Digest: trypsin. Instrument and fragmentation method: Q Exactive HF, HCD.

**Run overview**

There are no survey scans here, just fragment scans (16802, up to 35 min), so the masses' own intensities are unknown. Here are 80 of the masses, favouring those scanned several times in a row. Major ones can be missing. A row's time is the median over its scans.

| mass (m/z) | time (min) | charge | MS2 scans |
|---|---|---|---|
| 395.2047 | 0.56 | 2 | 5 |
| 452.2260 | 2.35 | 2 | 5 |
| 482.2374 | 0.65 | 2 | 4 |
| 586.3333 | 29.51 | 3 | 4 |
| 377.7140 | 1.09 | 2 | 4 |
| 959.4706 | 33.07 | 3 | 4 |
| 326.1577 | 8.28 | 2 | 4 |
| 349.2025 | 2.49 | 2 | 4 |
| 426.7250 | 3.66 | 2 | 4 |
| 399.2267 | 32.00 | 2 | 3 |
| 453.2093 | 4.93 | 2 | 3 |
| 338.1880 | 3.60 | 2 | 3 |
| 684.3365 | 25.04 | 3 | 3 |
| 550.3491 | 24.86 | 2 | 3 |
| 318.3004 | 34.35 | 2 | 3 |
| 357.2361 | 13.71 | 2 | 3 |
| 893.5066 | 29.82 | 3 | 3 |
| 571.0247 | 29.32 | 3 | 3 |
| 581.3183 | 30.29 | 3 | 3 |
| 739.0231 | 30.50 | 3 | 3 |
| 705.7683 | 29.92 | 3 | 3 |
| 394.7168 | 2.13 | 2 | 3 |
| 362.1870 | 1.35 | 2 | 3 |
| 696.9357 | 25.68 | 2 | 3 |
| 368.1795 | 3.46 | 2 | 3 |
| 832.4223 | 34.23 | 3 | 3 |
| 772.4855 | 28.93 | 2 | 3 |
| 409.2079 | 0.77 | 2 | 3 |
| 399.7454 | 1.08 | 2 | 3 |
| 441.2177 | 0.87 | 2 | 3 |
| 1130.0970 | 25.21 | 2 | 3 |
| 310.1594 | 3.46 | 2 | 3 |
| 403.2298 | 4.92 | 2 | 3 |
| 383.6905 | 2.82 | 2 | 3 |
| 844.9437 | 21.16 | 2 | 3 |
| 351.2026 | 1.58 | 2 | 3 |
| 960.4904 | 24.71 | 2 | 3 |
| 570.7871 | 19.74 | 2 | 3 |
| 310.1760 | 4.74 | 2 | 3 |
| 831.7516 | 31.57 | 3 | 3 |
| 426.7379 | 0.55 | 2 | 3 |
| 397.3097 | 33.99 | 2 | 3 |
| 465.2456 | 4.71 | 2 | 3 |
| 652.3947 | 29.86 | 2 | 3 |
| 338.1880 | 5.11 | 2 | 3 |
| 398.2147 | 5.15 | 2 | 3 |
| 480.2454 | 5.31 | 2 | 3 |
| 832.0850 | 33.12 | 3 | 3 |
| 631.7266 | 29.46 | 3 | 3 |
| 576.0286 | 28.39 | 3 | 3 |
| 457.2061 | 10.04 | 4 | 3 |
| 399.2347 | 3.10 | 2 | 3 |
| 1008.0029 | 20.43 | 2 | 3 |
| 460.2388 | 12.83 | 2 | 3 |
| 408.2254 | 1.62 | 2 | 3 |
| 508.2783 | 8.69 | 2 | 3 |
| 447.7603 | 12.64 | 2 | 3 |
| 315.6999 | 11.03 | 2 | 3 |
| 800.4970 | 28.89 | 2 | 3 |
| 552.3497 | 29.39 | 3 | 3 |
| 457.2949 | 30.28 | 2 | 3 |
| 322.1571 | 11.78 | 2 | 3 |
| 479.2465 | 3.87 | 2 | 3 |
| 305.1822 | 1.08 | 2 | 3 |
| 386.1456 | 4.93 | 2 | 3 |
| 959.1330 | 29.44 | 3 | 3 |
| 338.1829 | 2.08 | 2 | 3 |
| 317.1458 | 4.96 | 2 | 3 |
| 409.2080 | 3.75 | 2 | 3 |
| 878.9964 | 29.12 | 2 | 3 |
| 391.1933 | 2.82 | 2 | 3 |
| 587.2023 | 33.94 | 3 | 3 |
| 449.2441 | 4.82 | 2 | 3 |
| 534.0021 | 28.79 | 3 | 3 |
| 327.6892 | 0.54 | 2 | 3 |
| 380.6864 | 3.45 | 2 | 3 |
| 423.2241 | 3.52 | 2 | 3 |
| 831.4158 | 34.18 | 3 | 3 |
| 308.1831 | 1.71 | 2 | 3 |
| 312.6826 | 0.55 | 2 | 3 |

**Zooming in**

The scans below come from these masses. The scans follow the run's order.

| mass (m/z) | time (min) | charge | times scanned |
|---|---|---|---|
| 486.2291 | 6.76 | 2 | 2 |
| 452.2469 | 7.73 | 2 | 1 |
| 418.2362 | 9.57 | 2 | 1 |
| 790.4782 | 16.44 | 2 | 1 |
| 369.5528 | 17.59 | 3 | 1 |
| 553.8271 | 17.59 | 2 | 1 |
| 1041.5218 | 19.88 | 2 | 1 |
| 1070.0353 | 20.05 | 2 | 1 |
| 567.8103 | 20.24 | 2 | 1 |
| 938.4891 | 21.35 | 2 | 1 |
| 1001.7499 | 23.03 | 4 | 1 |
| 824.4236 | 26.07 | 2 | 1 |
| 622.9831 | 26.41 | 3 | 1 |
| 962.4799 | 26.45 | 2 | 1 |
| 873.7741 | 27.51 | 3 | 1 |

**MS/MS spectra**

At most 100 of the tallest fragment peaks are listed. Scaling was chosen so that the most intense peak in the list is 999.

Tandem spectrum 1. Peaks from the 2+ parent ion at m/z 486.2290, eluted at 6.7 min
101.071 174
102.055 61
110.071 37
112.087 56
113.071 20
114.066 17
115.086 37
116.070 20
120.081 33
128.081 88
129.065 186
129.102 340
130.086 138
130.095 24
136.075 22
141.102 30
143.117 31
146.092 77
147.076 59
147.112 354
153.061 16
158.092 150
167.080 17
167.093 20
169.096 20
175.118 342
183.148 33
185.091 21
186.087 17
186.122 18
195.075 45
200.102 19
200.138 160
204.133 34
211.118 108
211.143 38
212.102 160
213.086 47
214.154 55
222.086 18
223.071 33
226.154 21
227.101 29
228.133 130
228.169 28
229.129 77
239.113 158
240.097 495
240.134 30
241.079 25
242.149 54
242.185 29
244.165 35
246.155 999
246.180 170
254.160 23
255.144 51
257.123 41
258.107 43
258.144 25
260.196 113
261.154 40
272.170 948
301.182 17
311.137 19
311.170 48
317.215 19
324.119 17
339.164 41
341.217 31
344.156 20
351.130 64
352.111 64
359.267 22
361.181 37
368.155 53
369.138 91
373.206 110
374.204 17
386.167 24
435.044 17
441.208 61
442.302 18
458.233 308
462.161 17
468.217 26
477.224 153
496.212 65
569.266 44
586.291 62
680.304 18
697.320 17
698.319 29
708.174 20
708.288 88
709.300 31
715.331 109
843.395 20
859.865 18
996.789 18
Matched peaks:
175.118 → y(1) +R
246.155 → y(2) +A
361.181 → y(3) +D
458.233 → y(4) +P
586.291 → y(5) +Q
715.331 → y(6) +E
843.395 → y(7) +Q
257.123 → b(2) +QQ
386.167 → b(3) +E
158.092 → y(1)-NH3
344.156 → y(3)-NH3
441.208 → y(4)-NH3
569.266 → y(5)-NH3
697.320 → y(6)-H2O
239.113 → b(2)-H2O
240.097 → b(2)-NH3
368.155 → b(3)-H2O
369.138 → b(3)-NH3
496.212 → b(4)-H2O
708.288 → b(6)-H2O
101.071 → a(1)
229.129 → a(2)
477.224 → precursor-H2O 2+
185.091 → internal-PD-CO
213.086 → internal-PD
258.107 → internal-QE
102.055 → imm(E)
112.087 → imm(R-NH3)
First choice: QQEQPDAR
Conf.: 99%

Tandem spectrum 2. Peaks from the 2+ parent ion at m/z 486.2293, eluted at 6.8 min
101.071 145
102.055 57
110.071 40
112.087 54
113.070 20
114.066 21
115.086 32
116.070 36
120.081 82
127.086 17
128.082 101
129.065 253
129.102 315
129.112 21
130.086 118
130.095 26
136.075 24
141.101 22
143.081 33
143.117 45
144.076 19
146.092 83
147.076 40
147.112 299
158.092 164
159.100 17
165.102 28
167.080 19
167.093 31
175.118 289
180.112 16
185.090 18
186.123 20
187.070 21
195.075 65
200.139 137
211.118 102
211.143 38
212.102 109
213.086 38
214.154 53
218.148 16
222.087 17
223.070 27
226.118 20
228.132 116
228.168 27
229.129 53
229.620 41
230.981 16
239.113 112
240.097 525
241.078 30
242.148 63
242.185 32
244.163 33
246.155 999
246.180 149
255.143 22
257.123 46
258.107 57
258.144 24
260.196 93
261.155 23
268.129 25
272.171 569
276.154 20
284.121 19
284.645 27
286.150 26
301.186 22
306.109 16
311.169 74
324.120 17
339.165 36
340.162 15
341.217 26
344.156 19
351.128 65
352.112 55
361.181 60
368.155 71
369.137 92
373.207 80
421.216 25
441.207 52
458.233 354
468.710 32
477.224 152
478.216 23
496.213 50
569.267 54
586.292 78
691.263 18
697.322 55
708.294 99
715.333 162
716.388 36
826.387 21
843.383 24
Same precursor as scan 1 and at about the same time. The peaks in common include that scan's b(2), y(1), y(2), y(3), y(4), y(5), y(6) and y(7).
Matched peaks:
175.118 → y(1) +R
246.155 → y(2) +A
361.181 → y(3) +D
458.233 → y(4) +P
229.620 → y(4) 2+
586.292 → y(5) +Q
715.333 → y(6) +E
843.383 → y(7) +Q
257.123 → b(2) +QQ
158.092 → y(1)-NH3
344.156 → y(3)-NH3
441.207 → y(4)-NH3
569.267 → y(5)-NH3
284.645 → y(5)-H2O 2+
697.322 → y(6)-H2O
239.113 → b(2)-H2O
240.097 → b(2)-NH3
368.155 → b(3)-H2O
369.137 → b(3)-NH3
496.213 → b(4)-H2O
708.294 → b(6)-H2O
101.071 → a(1)
229.129 → a(2)
477.224 → precursor-H2O 2+
185.090 → internal-PD-CO
187.070 → internal-DA
213.086 → internal-PD
226.118 → internal-QP
258.107 → internal-QE
284.121 → internal-PDA
102.055 → imm(E)
112.087 → imm(R-NH3)
129.112 → imm(R)
First choice: QQEQPDAR
Conf.: 99%

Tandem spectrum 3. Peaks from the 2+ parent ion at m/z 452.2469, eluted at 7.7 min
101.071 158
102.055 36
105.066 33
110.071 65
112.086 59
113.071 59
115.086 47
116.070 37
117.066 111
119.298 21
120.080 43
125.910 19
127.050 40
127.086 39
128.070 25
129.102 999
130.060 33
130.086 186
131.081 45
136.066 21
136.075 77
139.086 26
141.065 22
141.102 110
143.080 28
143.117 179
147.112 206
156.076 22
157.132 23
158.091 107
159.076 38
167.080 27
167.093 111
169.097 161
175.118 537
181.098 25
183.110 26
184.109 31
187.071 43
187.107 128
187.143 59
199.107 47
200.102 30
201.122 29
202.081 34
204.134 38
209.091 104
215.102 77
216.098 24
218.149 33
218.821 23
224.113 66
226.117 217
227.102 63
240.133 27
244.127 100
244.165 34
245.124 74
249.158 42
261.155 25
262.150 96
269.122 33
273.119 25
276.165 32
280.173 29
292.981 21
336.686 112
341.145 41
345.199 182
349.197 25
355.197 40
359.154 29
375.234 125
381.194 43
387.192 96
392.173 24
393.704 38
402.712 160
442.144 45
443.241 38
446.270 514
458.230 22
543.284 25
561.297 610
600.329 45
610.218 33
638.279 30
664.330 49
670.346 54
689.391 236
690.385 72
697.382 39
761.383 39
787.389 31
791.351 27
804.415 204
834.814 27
Matched peaks:
175.118 → y(1) +R
262.150 → y(2) +S
375.234 → y(3) +I
446.270 → y(4) +A
561.297 → y(5) +D
689.391 → y(6) +K
345.199 → y(6) 2+
804.415 → y(7) +D
402.712 → y(7) 2+
215.102 → b(2) +VD
158.091 → y(1)-NH3
245.124 → y(2)-NH3
543.284 → y(5)-H2O
336.686 → y(6)-NH3 2+
787.389 → y(7)-NH3
393.704 → y(7)-H2O 2+
187.107 → a(2)
443.241 → precursor-H2O 2+
359.154 → internal-DKD
112.086 → imm(R-NH3)
First choice: VDKDAISR
Conf.: 99%

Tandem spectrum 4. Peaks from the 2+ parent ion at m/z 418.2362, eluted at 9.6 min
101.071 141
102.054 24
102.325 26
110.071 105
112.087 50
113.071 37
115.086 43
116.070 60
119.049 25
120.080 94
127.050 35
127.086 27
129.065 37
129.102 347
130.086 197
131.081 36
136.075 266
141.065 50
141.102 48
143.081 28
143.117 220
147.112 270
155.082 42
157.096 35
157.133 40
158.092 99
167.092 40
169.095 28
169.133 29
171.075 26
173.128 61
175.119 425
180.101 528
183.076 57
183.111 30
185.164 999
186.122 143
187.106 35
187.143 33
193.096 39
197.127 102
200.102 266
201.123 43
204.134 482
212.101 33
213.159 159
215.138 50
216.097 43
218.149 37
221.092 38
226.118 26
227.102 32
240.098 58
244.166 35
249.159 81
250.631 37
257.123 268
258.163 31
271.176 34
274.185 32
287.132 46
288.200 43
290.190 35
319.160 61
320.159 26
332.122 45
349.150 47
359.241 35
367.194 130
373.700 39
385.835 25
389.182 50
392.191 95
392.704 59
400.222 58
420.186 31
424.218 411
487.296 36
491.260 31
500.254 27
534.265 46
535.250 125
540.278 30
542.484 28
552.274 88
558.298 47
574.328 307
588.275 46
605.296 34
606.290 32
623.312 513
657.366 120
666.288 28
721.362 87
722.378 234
Matched peaks:
147.112 → y(1) +K
204.134 → y(2) +G
367.194 → y(3) +Y
424.218 → y(4) +G
552.274 → y(5) +Q
623.312 → y(6) +A
722.378 → y(7) +V
213.159 → b(2) +IV
129.102 → y(1)-H2O
130.086 → y(1)-NH3
186.122 → y(2)-H2O
187.106 → y(2)-NH3
535.250 → y(5)-NH3
606.290 → y(6)-NH3
185.164 → a(2)
193.096 → internal-GY-CO
200.102 → internal-AQ
221.092 → internal-GY
257.123 → internal-AQG
349.150 → internal-QGY
420.186 → internal-AQGY
101.071 → imm(Q)
136.075 → imm(Y)
First choice: IVAQGYGK
Conf.: 99%

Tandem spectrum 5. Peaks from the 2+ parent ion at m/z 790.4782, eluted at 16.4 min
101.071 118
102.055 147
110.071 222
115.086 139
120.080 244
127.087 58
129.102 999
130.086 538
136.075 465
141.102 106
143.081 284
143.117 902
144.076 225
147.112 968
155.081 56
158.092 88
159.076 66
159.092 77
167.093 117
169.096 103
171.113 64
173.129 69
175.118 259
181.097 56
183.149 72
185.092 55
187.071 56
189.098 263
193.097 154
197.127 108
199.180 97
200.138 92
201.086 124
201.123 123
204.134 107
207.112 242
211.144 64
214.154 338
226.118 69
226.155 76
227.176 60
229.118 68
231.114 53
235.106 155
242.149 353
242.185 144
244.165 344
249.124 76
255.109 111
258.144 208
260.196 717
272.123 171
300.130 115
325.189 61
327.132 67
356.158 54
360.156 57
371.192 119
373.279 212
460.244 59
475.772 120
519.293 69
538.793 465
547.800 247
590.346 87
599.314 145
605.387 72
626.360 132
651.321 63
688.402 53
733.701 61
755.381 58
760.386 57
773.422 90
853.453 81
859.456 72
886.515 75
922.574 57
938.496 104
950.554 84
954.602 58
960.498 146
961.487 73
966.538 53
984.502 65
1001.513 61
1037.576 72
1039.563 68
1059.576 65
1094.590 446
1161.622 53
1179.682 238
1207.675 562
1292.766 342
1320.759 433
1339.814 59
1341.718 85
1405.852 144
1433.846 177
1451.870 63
Matched peaks:
147.112 → y(1) +K
260.196 → y(2) +L
373.279 → y(3) +I
954.602 → y(9)
605.387 → y(11) 2+ +VR
171.113 → b(1) +[+57.0215]-I
242.149 → b(2) +A
371.192 → b(3) +E
626.360 → b(5) +VR
475.772 → b(8) 2+ +PQV
1037.576 → b(9) +S
519.293 → b(9) 2+
1094.590 → b(10) +G
547.800 → b(10) 2+
1207.675 → b(11) +I
1320.759 → b(12) +I
1433.846 → b(13) +L
129.102 → y(1)-H2O
130.086 → y(1)-NH3
242.185 → y(2)-H2O
538.793 → b(10)-H2O 2+
143.117 → a(1)
214.154 → a(2)
1179.682 → a(11)
1292.766 → a(12)
1405.852 → a(13)
199.180 → internal-II-CO
201.086 → internal-AE
201.123 → internal-EV-CO
226.118 → internal-PQ
227.176 → internal-II
229.118 → internal-EV
258.144 → internal-SGI
325.189 → internal-PQV
101.071 → imm(Q)
102.055 → imm(E)
First choice: [+57.0215]-IAEVRPQVSGIILK
Conf.: 75%

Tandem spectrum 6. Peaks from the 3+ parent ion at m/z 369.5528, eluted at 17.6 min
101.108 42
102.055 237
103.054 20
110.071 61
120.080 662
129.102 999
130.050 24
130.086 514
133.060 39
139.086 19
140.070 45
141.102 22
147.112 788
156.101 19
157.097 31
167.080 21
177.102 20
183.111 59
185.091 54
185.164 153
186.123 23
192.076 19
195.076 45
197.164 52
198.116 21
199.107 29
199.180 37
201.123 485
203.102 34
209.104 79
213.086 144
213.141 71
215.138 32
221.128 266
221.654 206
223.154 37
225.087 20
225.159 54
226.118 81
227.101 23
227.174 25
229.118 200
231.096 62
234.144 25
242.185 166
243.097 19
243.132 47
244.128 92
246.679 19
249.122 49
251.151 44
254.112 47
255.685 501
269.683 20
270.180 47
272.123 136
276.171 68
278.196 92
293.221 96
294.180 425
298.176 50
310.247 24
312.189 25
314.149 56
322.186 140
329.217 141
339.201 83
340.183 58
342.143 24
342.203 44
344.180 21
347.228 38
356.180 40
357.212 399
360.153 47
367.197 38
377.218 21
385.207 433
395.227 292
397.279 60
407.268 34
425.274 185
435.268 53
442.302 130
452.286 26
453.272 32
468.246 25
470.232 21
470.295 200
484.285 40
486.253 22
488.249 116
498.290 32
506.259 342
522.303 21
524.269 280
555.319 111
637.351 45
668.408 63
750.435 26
Matched peaks:
147.112 → y(1) +K
294.180 → y(2) +F
395.227 → y(3) +T
198.116 → y(3) 2+
524.269 → y(4) +E
637.351 → y(5) +L
750.435 → y(6) +I
242.185 → b(2) +LK
357.212 → b(3) +D
470.295 → b(4) +I
129.102 → y(1)-H2O
130.086 → y(1)-NH3
276.171 → y(2)-H2O
377.218 → y(3)-H2O
506.259 → y(4)-H2O
225.159 → b(2)-NH3
339.201 → b(3)-H2O
340.183 → b(3)-NH3
452.286 → b(4)-H2O
453.272 → b(4)-NH3
329.217 → a(3)
442.302 → a(4)
342.203 → internal-DIL
344.180 → internal-LET
101.108 → imm(K)
102.055 → imm(E)
120.080 → imm(F)
First choice: LKDILETFK
Conf.: 99%
Probably co-isolated: VLDLIAHISK/3 at m/z 370.23, with y(2) 234.144, y(3) 347.228, y(4) 484.285, y(5) 555.319, y(6) 668.408

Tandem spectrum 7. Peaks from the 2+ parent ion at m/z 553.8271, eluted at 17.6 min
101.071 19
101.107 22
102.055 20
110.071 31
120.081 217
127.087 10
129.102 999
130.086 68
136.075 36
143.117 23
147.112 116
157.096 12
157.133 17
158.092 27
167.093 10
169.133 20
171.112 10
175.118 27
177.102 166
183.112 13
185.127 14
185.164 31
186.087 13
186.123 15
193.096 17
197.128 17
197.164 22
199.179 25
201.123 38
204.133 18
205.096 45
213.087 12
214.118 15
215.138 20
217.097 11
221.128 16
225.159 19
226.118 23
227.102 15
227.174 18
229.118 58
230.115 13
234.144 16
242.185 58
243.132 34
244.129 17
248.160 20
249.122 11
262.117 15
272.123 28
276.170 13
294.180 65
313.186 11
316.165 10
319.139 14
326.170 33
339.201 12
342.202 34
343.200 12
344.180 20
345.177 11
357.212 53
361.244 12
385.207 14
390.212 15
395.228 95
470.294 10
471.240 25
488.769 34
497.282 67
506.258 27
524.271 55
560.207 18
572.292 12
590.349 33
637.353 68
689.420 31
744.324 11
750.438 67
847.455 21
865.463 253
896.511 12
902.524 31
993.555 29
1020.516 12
Same neutral mass as scan 6, at another charge and at about the same time. Recurring here: that scan's b(3), b(4), y(1), y(2), y(3), y(4), y(5) and y(6).
Matched peaks:
147.112 → y(1) +K
294.180 → y(2) +F
395.228 → y(3) +T
524.271 → y(4) +E
637.353 → y(5) +L
750.438 → y(6) +I
865.463 → y(7) +D
993.555 → y(8) +K
497.282 → y(8) 2+
242.185 → b(2) +LK
357.212 → b(3) +D
470.294 → b(4) +I
129.102 → y(1)-H2O
130.086 → y(1)-NH3
276.170 → y(2)-H2O
506.258 → y(4)-H2O
847.455 → y(7)-H2O
488.769 → y(8)-NH3 2+
225.159 → b(2)-NH3
339.201 → b(3)-H2O
326.170 → internal-LET-H2O
342.202 → internal-DIL
344.180 → internal-LET
471.240 → internal-DILE
101.107 → imm(K)
102.055 → imm(E)
120.081 → imm(F)
First choice: LKDILETFK
Conf.: 99%

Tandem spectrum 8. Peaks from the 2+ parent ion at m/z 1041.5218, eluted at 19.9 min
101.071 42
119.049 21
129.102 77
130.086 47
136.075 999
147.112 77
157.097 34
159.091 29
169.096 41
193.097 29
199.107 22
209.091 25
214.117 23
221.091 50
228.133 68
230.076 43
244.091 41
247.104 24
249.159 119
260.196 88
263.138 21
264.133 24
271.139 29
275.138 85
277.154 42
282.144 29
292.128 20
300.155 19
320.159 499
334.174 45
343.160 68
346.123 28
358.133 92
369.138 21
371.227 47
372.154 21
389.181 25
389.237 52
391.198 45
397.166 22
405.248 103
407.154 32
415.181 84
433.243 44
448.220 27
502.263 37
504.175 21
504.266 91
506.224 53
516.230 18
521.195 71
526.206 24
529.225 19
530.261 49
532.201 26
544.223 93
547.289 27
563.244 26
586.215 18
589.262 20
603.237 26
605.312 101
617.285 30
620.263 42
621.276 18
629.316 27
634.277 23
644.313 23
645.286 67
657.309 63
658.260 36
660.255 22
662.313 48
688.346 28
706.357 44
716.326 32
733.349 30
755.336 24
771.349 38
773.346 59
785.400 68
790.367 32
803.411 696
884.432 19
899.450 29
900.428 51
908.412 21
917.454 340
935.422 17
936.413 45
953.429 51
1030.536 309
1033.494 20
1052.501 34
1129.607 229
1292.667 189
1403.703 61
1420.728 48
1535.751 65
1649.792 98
Matched peaks:
147.112 → y(1) +K
260.196 → y(2) +L
389.237 → y(3) +E
504.266 → y(4) +D
605.312 → y(5) +T
706.357 → y(6) +T
803.411 → y(7) +P
917.454 → y(8) +N
1030.536 → y(9) +L
1129.607 → y(10) +V
1292.667 → y(11) +Y
1420.728 → y(12) +Q
1535.751 → y(13) +D
1649.792 → y(14) +N
157.097 → b(2) +VG
320.159 → b(3) +Y
433.243 → b(4) +I
547.289 → b(5) +N
662.313 → b(6) +D
790.367 → b(7) +Q
953.429 → b(8) +Y
1052.501 → b(9) +V
130.086 → y(1)-NH3
371.227 → y(3)-H2O
688.346 → y(6)-H2O
785.400 → y(7)-H2O
899.450 → y(8)-H2O
900.428 → y(8)-NH3
1403.703 → y(12)-NH3
530.261 → b(5)-NH3
645.286 → b(6)-NH3
773.346 → b(7)-NH3
935.422 → b(8)-H2O
936.413 → b(8)-NH3
129.102 → a(2)
405.248 → a(4)
193.097 → internal-GY-CO
199.107 → internal-PT
221.091 → internal-GY
228.133 → internal-IN
230.076 → internal-ND
244.091 → internal-DQ
249.159 → internal-YI-CO
263.138 → internal-YV
264.133 → internal-QY-CO
277.154 → internal-YI
282.144 → internal-PTT-H2O
292.128 → internal-QY
300.155 → internal-PTT
334.174 → internal-GYI
343.160 → internal-IND
346.123 → internal-TDE
358.133 → internal-NDQ
391.198 → internal-YIN
407.154 → internal-DQY
415.181 → internal-PTTD
448.220 → internal-GYIN
506.224 → internal-YIND
521.195 → internal-NDQY
544.223 → internal-PTTDE
657.309 → internal-PTTDEL
101.071 → imm(Q)
136.075 → imm(Y)
First choice: VGYINDQYVLNPTTDELK
Conf.: 99%

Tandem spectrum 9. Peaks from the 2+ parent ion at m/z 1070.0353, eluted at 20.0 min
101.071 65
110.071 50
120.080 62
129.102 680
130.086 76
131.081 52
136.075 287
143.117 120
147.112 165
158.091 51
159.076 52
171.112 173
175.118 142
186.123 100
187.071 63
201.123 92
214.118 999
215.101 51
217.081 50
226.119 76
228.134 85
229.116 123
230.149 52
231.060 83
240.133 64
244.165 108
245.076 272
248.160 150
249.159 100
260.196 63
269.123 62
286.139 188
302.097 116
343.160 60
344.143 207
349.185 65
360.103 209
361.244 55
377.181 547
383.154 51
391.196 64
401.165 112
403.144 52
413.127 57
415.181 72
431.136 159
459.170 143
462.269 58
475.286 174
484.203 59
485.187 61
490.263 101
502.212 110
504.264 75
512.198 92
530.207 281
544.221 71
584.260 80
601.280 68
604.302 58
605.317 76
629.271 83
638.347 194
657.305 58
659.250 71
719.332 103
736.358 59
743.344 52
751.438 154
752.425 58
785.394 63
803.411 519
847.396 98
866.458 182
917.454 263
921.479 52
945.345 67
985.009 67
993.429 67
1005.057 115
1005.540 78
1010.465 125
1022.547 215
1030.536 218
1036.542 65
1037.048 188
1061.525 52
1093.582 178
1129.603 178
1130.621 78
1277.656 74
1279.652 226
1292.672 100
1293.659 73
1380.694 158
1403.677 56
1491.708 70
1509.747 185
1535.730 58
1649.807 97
Compared with scan 8, this peptide measures about 57.03 Da heavier. Recurring here: scan 8's y(4), y(5), y(7), y(8), y(9), y(10), y(11) and y(14). Shifted by that mass: scan 8's b(2) to 214.118, b(3) to 377.181, b(4) to 490.263, b(5) to 604.302, b(6) to 719.332.
Matched peaks:
147.112 → y(1) +K
260.196 → y(2) +L
504.264 → y(4) +DE
605.317 → y(5) +T
803.411 → y(7) +PT
917.454 → y(8) +N
1030.536 → y(9) +L
1129.603 → y(10) +V
1292.672 → y(11) +Y
1649.807 → y(14) +NDQ
214.118 → b(2) +[+57.0215]-VG
377.181 → b(3) +Y
490.263 → b(4) +I
604.302 → b(5) +N
719.332 → b(6) +D
847.396 → b(7) +Q
130.086 → y(1)-NH3
785.394 → y(7)-H2O
993.429 → b(8)-NH3
129.102 → a(1)
186.123 → a(2)
349.185 → a(3)
462.269 → a(4)
1061.525 → precursor-NH3 2+
217.081 → internal-TD
228.134 → internal-IN
245.076 → internal-DE
343.160 → internal-IND
391.196 → internal-YIN
415.181 → internal-PTTD
544.221 → internal-PTTDE
657.305 → internal-PTTDEL
101.071 → imm(Q)
136.075 → imm(Y)
First choice: [+57.0215]-VGYINDQYVLNPTTDELK
Conf.: 75%

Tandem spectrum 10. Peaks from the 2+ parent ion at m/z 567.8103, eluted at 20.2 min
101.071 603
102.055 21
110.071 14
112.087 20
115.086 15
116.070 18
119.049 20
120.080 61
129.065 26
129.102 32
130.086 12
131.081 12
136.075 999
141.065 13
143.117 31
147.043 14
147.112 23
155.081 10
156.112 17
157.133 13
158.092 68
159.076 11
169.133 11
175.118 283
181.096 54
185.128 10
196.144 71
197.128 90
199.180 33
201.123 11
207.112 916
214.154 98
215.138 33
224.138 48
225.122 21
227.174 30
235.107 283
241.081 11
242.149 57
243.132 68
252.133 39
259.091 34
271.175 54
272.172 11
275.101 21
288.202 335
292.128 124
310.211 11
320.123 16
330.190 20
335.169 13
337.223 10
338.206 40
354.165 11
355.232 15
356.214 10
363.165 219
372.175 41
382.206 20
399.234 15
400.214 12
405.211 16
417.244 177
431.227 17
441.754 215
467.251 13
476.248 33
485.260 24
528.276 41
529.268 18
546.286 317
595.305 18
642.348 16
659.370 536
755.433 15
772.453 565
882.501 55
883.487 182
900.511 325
Matched peaks:
175.118 → y(1) +R
288.202 → y(2) +L
417.244 → y(3) +E
546.286 → y(4) +E
659.370 → y(5) +L
330.190 → y(5) 2+
772.453 → y(6) +L
900.511 → y(7) +Q
235.107 → b(2) +AY
363.165 → b(3) +Q
476.248 → b(4) +L
158.092 → y(1)-NH3
271.175 → y(2)-NH3
399.234 → y(3)-H2O
400.214 → y(3)-NH3
528.276 → y(4)-H2O
642.348 → y(5)-NH3
755.433 → y(6)-NH3
882.501 → y(7)-H2O
883.487 → y(7)-NH3
441.754 → y(7)-H2O 2+
207.112 → a(2)
335.169 → a(3)
199.180 → internal-LL-CO
214.154 → internal-QL-CO
215.138 → internal-LE-CO
225.122 → internal-LE-H2O
227.174 → internal-LL
241.081 → internal-EE-H2O
242.149 → internal-QL
243.132 → internal-LE
259.091 → internal-EE
292.128 → internal-YQ
338.206 → internal-LLE-H2O
354.165 → internal-LEE-H2O
355.232 → internal-QLL
356.214 → internal-LLE
372.175 → internal-LEE
405.211 → internal-YQL
485.260 → internal-LLEE
101.071 → imm(Q)
102.055 → imm(E)
112.087 → imm(R-NH3)
136.075 → imm(Y)
First choice: AYQLLEELR
Conf.: 99%

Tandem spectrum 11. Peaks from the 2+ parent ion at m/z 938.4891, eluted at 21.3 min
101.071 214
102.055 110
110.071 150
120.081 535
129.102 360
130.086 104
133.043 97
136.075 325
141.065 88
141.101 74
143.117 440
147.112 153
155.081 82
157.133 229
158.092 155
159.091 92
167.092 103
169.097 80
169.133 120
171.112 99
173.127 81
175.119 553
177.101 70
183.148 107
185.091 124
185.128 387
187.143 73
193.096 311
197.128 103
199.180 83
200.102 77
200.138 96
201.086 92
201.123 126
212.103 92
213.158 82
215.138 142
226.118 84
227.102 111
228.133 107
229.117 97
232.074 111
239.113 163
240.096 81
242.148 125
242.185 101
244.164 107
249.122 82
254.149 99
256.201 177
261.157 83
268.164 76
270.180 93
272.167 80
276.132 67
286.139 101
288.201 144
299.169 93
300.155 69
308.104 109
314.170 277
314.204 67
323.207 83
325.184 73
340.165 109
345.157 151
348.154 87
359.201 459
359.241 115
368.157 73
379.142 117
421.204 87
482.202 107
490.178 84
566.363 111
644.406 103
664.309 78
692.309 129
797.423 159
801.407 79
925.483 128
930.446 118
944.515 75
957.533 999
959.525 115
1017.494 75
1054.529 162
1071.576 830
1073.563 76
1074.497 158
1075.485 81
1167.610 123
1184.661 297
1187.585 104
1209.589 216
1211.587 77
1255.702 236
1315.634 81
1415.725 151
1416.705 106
Matched peaks:
175.119 → y(1) +R
288.201 → y(2) +L
359.241 → y(3) +A
644.406 → y(6) +SVV
957.533 → y(9) +PSE
1071.576 → y(10) +N
1184.661 → y(11) +I
1255.702 → y(12) +A
1415.725 → y(13) +C[+57.0215]
185.128 → b(2) +LA
314.170 → b(3) +E
692.309 → b(6) +FC[+57.0215]A
158.092 → y(1)-NH3
157.133 → a(2)
664.309 → a(6)
270.180 → internal-VVA
299.169 → internal-AIN
325.184 → internal-INP
345.157 → internal-C[+57.0215]AI
348.154 → internal-AEF
379.142 → internal-FC[+57.0215]A
102.055 → imm(E)
120.081 → imm(F)
133.043 → imm(C(cam))
First choice: LAEFC[+57.0215]AINPSESVVALR
Conf.: 90%

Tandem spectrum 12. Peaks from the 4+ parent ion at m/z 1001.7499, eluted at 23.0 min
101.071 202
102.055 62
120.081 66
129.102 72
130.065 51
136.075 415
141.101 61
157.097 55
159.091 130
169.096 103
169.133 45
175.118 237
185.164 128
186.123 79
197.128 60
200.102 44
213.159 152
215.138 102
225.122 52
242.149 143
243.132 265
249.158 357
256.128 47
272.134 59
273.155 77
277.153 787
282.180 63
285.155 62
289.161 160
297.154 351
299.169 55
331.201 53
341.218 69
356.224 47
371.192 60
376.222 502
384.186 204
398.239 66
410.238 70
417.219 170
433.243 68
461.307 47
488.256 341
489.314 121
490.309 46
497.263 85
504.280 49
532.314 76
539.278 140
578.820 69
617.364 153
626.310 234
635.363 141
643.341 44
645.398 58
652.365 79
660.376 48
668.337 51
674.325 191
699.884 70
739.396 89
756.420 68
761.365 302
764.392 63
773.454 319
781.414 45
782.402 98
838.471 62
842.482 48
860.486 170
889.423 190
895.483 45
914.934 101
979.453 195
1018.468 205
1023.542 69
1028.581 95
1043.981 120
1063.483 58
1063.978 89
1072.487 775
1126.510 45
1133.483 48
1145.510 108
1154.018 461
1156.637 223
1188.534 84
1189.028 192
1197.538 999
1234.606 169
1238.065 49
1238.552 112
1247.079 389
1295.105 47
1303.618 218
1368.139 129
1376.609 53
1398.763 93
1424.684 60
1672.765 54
Matched peaks:
175.118 → y(1) +R
289.161 → y(2) +N
417.219 → y(3) +Q
488.256 → y(4) +A
674.325 → y(5) +W
761.365 → y(6) +S
889.423 → y(7) +Q
1018.468 → y(8) +E
1133.483 → y(9) +D
1672.765 → y(15)
914.934 → y(16) 2+ +R
979.453 → y(17) 2+ +E
1043.981 → y(18) 2+ +E
1072.487 → y(19) 2+ +G
1154.018 → y(20) 2+ +Y
1197.538 → y(21) 2+ +S
1247.079 → y(22) 2+ +V
1303.618 → y(23) 2+ +L
1368.139 → y(24) 2+ +E
1424.684 → y(25) 2+ +L
277.153 → b(2) +YL
376.222 → b(3) +V
489.314 → b(4) +L
617.364 → b(5) +Q
773.454 → b(7) +GV
860.486 → b(8) +S
1028.581 → b(10) +PA
1156.637 → b(11) +Q
1398.763 → b(13) +LE
272.134 → y(2)-NH3
1063.483 → y(19)-H2O 2+
1063.978 → y(19)-NH3 2+
1145.510 → y(20)-NH3 2+
1188.534 → y(21)-H2O 2+
1189.028 → y(21)-NH3 2+
1238.065 → y(22)-H2O 2+
1238.552 → y(22)-NH3 2+
1295.105 → y(23)-NH3 2+
756.420 → b(7)-NH3
842.482 → b(8)-H2O
249.158 → a(2)
129.102 → internal-GV-CO
141.101 → internal-PA-CO
157.097 → internal-GV
169.096 → internal-PA
169.133 → internal-PV-CO
185.164 → internal-LV-CO
197.128 → internal-PV
200.102 → internal-AQ
213.159 → internal-LV
215.138 → internal-LE-CO
225.122 → internal-LE-H2O
242.149 → internal-LQ
243.132 → internal-LE
256.128 → internal-SPA
285.155 → internal-QGV
297.154 → internal-PAQ
299.169 → internal-LQG
341.218 → internal-VLQ
371.192 → internal-QLE
384.186 → internal-SPAQ
398.239 → internal-VLQG
410.238 → internal-PAQL
539.278 → internal-PAQLE
652.365 → internal-PAQLEL
101.071 → imm(Q)
102.055 → imm(E)
136.075 → imm(Y)
159.091 → imm(W)
First choice: YLVLQGVSPAQLELVSYGEERPVATGNDEQSWAQNR
Conf.: 99%

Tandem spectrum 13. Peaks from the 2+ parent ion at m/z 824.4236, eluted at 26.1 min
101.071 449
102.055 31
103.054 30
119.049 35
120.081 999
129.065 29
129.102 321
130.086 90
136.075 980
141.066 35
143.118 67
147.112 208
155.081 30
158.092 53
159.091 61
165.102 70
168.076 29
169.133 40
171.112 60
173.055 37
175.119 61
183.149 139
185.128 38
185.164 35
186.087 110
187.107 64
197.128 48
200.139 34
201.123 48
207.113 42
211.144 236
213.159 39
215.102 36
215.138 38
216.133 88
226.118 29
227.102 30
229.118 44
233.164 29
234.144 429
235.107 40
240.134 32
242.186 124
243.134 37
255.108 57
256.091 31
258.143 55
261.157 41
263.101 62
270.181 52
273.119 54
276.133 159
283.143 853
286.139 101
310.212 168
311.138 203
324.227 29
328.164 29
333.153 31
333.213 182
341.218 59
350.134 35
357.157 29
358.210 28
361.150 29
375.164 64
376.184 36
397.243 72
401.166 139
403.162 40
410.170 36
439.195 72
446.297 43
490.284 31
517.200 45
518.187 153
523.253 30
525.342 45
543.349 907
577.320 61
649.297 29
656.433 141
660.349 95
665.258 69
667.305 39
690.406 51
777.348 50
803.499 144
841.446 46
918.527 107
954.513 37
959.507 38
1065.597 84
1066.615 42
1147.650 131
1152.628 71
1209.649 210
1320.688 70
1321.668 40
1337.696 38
Matched peaks:
147.112 → y(1) +K
234.144 → y(2) +S
333.213 → y(3) +V
446.297 → y(4) +L
543.349 → y(5) +P
656.433 → y(6) +L
803.499 → y(7) +F
918.527 → y(8) +D
1065.597 → y(9) +F
1152.628 → y(10) +S
1209.649 → y(11) +G
1337.696 → y(12) +Q
311.138 → b(2) +YF
439.195 → b(3) +Q
129.102 → y(1)-H2O
130.086 → y(1)-NH3
216.133 → y(2)-H2O
525.342 → y(5)-H2O
1320.688 → y(12)-NH3
660.349 → y(12)-H2O 2+
283.143 → a(2)
158.092 → internal-QG-CO
183.149 → internal-LP-CO
185.164 → internal-LV-CO
186.087 → internal-QG
187.107 → internal-VS
207.113 → internal-SF-CO
211.144 → internal-LP
213.159 → internal-LV
233.164 → internal-FL-CO
235.107 → internal-SF
255.108 → internal-QGS-H2O
261.157 → internal-FL
263.101 → internal-FD
273.119 → internal-QGS
276.133 → internal-FQ
310.212 → internal-PLV
324.227 → internal-LPL
333.153 → internal-FQG
350.134 → internal-SFD
358.210 → internal-FLP
376.184 → internal-DFL
397.243 → internal-PLVS
410.170 → internal-FDF
523.253 → internal-FDFL
101.071 → imm(Q)
120.081 → imm(F)
136.075 → imm(Y)
First choice: YFQGSFDFLPLVSK
Conf.: 99%

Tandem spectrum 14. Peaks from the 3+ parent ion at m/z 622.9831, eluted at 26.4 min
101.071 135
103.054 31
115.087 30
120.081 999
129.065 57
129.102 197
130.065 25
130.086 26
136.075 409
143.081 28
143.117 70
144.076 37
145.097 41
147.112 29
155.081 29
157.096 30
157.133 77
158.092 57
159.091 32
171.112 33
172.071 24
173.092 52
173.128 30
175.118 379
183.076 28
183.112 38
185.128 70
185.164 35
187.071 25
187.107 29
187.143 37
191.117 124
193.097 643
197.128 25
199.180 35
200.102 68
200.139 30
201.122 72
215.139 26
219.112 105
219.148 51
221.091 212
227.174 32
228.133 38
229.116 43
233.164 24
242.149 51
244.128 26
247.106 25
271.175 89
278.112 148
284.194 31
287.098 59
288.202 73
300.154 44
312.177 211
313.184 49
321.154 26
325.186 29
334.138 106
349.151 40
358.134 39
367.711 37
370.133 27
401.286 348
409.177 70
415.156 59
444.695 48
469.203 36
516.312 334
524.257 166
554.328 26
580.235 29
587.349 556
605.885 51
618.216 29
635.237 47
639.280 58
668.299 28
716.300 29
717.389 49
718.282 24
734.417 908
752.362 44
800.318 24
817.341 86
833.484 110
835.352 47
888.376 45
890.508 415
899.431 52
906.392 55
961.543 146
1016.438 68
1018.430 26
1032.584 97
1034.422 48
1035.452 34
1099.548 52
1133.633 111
Matched peaks:
175.118 → y(1) +R
288.202 → y(2) +L
401.286 → y(3) +L
516.312 → y(4) +D
587.349 → y(5) +A
734.417 → y(6) +F
367.711 → y(6) 2+
833.484 → y(7) +V
890.508 → y(8) +G
961.543 → y(9) +A
1032.584 → y(10) +A
1133.633 → y(11) +T
221.091 → b(2) +GY
278.112 → b(3) +G
349.151 → b(4) +A
635.237 → b(7) +GND
835.352 → b(9) +VT
906.392 → b(10) +A
158.092 → y(1)-NH3
271.175 → y(2)-NH3
717.389 → y(6)-NH3
618.216 → b(7)-NH3
716.300 → b(8)-H2O
817.341 → b(9)-H2O
888.376 → b(10)-H2O
1016.438 → b(12)-H2O
193.097 → a(2)
321.154 → a(4)
101.071 → internal-GA-CO
115.087 → internal-AA-CO
129.065 → internal-GA
129.102 → internal-GV-CO
143.081 → internal-AA
144.076 → internal-GN-CO
145.097 → internal-TA-CO
155.081 → internal-TA-H2O
157.096 → internal-GV
172.071 → internal-GN
173.092 → internal-TA
173.128 → internal-VT-CO
183.112 → internal-VT-H2O
187.071 → internal-AD
191.117 → internal-FA-CO
199.180 → internal-LL-CO
200.102 → internal-AAG
201.122 → internal-VT
219.112 → internal-FA
227.174 → internal-LL
228.133 → internal-AGV
229.116 → internal-DL
244.128 → internal-TAA
287.098 → internal-GND
300.154 → internal-ADL
334.138 → internal-FAD
358.134 → internal-AGND
120.081 → imm(F)
136.075 → imm(Y)
First choice: GYGAGNDVTAAGVFADLLR
Conf.: 99%

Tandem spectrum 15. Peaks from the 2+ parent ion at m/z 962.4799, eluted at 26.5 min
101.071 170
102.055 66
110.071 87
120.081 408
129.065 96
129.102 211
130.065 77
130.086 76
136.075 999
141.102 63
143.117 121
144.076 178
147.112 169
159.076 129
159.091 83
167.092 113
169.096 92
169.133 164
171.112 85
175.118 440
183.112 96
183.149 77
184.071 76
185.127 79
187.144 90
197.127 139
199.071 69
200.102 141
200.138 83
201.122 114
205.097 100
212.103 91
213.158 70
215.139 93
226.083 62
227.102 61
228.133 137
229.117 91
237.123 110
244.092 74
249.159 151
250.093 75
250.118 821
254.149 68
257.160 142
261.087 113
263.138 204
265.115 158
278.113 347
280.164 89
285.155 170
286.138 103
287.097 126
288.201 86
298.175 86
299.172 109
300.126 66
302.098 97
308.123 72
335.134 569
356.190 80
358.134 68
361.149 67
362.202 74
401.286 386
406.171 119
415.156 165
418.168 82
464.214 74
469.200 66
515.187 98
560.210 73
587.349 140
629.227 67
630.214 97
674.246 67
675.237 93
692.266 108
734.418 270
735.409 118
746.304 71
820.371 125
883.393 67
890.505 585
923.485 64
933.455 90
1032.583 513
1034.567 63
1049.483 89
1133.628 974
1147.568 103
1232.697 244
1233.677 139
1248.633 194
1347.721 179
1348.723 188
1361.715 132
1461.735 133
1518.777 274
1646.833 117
Compared with scan 14, this peptide measures about 57.02 Da heavier. The peaks in common include scan 14's y(1), y(2), y(3), y(5), y(6), y(8), y(10) and y(11). Shifted by that mass: scan 14's b(2) to 278.113, b(3) to 335.134, b(4) to 406.171, b(7) to 692.266.
Matched peaks:
175.118 → y(1) +R
288.201 → y(2) +L
401.286 → y(3) +L
587.349 → y(5) +AD
734.418 → y(6) +F
890.505 → y(8) +GV
1032.583 → y(10) +AA
1133.628 → y(11) +T
1232.697 → y(12) +V
1347.721 → y(13) +D
1518.777 → y(15) +GN
1646.833 → y(17) +GA
278.113 → b(2) +[+57.0215]-GY
335.134 → b(3) +G
406.171 → b(4) +A
692.266 → b(7) +GND
560.210 → b(6)-NH3
674.246 → b(7)-H2O
675.237 → b(7)-NH3
250.118 → a(2)
101.071 → internal-GA-CO
129.065 → internal-GA
183.112 → internal-VT-H2O
200.102 → internal-AAG
201.122 → internal-VT
228.133 → internal-AGV
229.117 → internal-DL
287.097 → internal-GND
299.172 → internal-AAGV
358.134 → internal-AGND
120.081 → imm(F)
136.075 → imm(Y)
1348.723 → y(13) isotope
First choice: [+57.0215]-GYGAGNDVTAAGVFADLLR
Conf.: 60%

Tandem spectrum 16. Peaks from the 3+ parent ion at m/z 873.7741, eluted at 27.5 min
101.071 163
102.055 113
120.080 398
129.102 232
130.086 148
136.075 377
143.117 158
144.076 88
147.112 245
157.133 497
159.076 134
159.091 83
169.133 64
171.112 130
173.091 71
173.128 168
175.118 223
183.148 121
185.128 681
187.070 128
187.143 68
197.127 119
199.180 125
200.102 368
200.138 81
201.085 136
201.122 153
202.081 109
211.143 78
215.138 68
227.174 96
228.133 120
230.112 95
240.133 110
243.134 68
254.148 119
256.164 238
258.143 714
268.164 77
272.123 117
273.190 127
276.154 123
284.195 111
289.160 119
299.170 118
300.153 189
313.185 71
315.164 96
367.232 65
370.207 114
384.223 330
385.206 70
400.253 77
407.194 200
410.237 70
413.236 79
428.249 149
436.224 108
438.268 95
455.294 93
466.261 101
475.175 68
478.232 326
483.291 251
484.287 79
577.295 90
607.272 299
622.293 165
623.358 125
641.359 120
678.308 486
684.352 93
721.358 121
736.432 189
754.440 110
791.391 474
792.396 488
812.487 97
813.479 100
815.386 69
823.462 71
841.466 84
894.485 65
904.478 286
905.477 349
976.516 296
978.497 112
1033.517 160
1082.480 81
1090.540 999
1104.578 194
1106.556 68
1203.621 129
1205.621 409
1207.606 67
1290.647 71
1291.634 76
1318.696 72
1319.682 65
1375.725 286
Matched peaks:
147.112 → y(1) +K
276.154 → y(2) +E
407.194 → y(3) +M
478.232 → y(4) +A
607.272 → y(5) +E
678.308 → y(6) +A
791.391 → y(7) +I
904.478 → y(8) +L
185.128 → b(2) +AI
256.164 → b(3) +A
384.223 → b(4) +Q
483.291 → b(5) +V
641.359 → b(7) +GT
754.440 → b(8) +I
841.466 → b(9) +S
129.102 → y(1)-H2O
130.086 → y(1)-NH3
258.143 → y(2)-H2O
466.261 → b(5)-NH3
736.432 → b(8)-H2O
823.462 → b(9)-H2O
157.133 → a(2)
455.294 → a(5)
813.479 → a(9)
272.123 → internal-AEA
299.170 → internal-AQV
313.185 → internal-IAQ
385.206 → internal-IAEA
101.071 → imm(Q)
102.055 → imm(E)
792.396 → y(7) isotope
First choice: AIAQVGTISANSDETVGTLIAEAMEK
Conf.: 99%

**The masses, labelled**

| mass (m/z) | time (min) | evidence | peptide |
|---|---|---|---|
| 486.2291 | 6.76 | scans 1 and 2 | QQEQPDAR |
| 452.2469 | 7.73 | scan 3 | VDKDAISR |
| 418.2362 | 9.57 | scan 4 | IVAQGYGK |
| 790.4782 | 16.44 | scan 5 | [+57.0215]-IAEVRPQVSGIILK (uncertain) |
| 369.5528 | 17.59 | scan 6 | LKDILETFK |
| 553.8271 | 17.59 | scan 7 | LKDILETFK |
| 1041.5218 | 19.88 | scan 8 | VGYINDQYVLNPTTDELK |
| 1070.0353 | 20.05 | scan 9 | [+57.0215]-VGYINDQYVLNPTTDELK (uncertain) |
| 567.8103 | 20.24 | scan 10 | AYQLLEELR |
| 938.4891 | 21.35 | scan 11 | LAEFC[+57.0215]AINPSESVVALR |
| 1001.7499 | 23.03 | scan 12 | YLVLQGVSPAQLELVSYGEERPVATGNDEQSWAQNR |
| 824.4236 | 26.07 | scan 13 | YFQGSFDFLPLVSK |
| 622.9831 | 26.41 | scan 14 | GYGAGNDVTAAGVFADLLR |
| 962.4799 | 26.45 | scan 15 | [+57.0215]-GYGAGNDVTAAGVFADLLR (uncertain) |
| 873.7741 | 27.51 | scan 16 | AIAQVGTISANSDETVGTLIAEAMEK |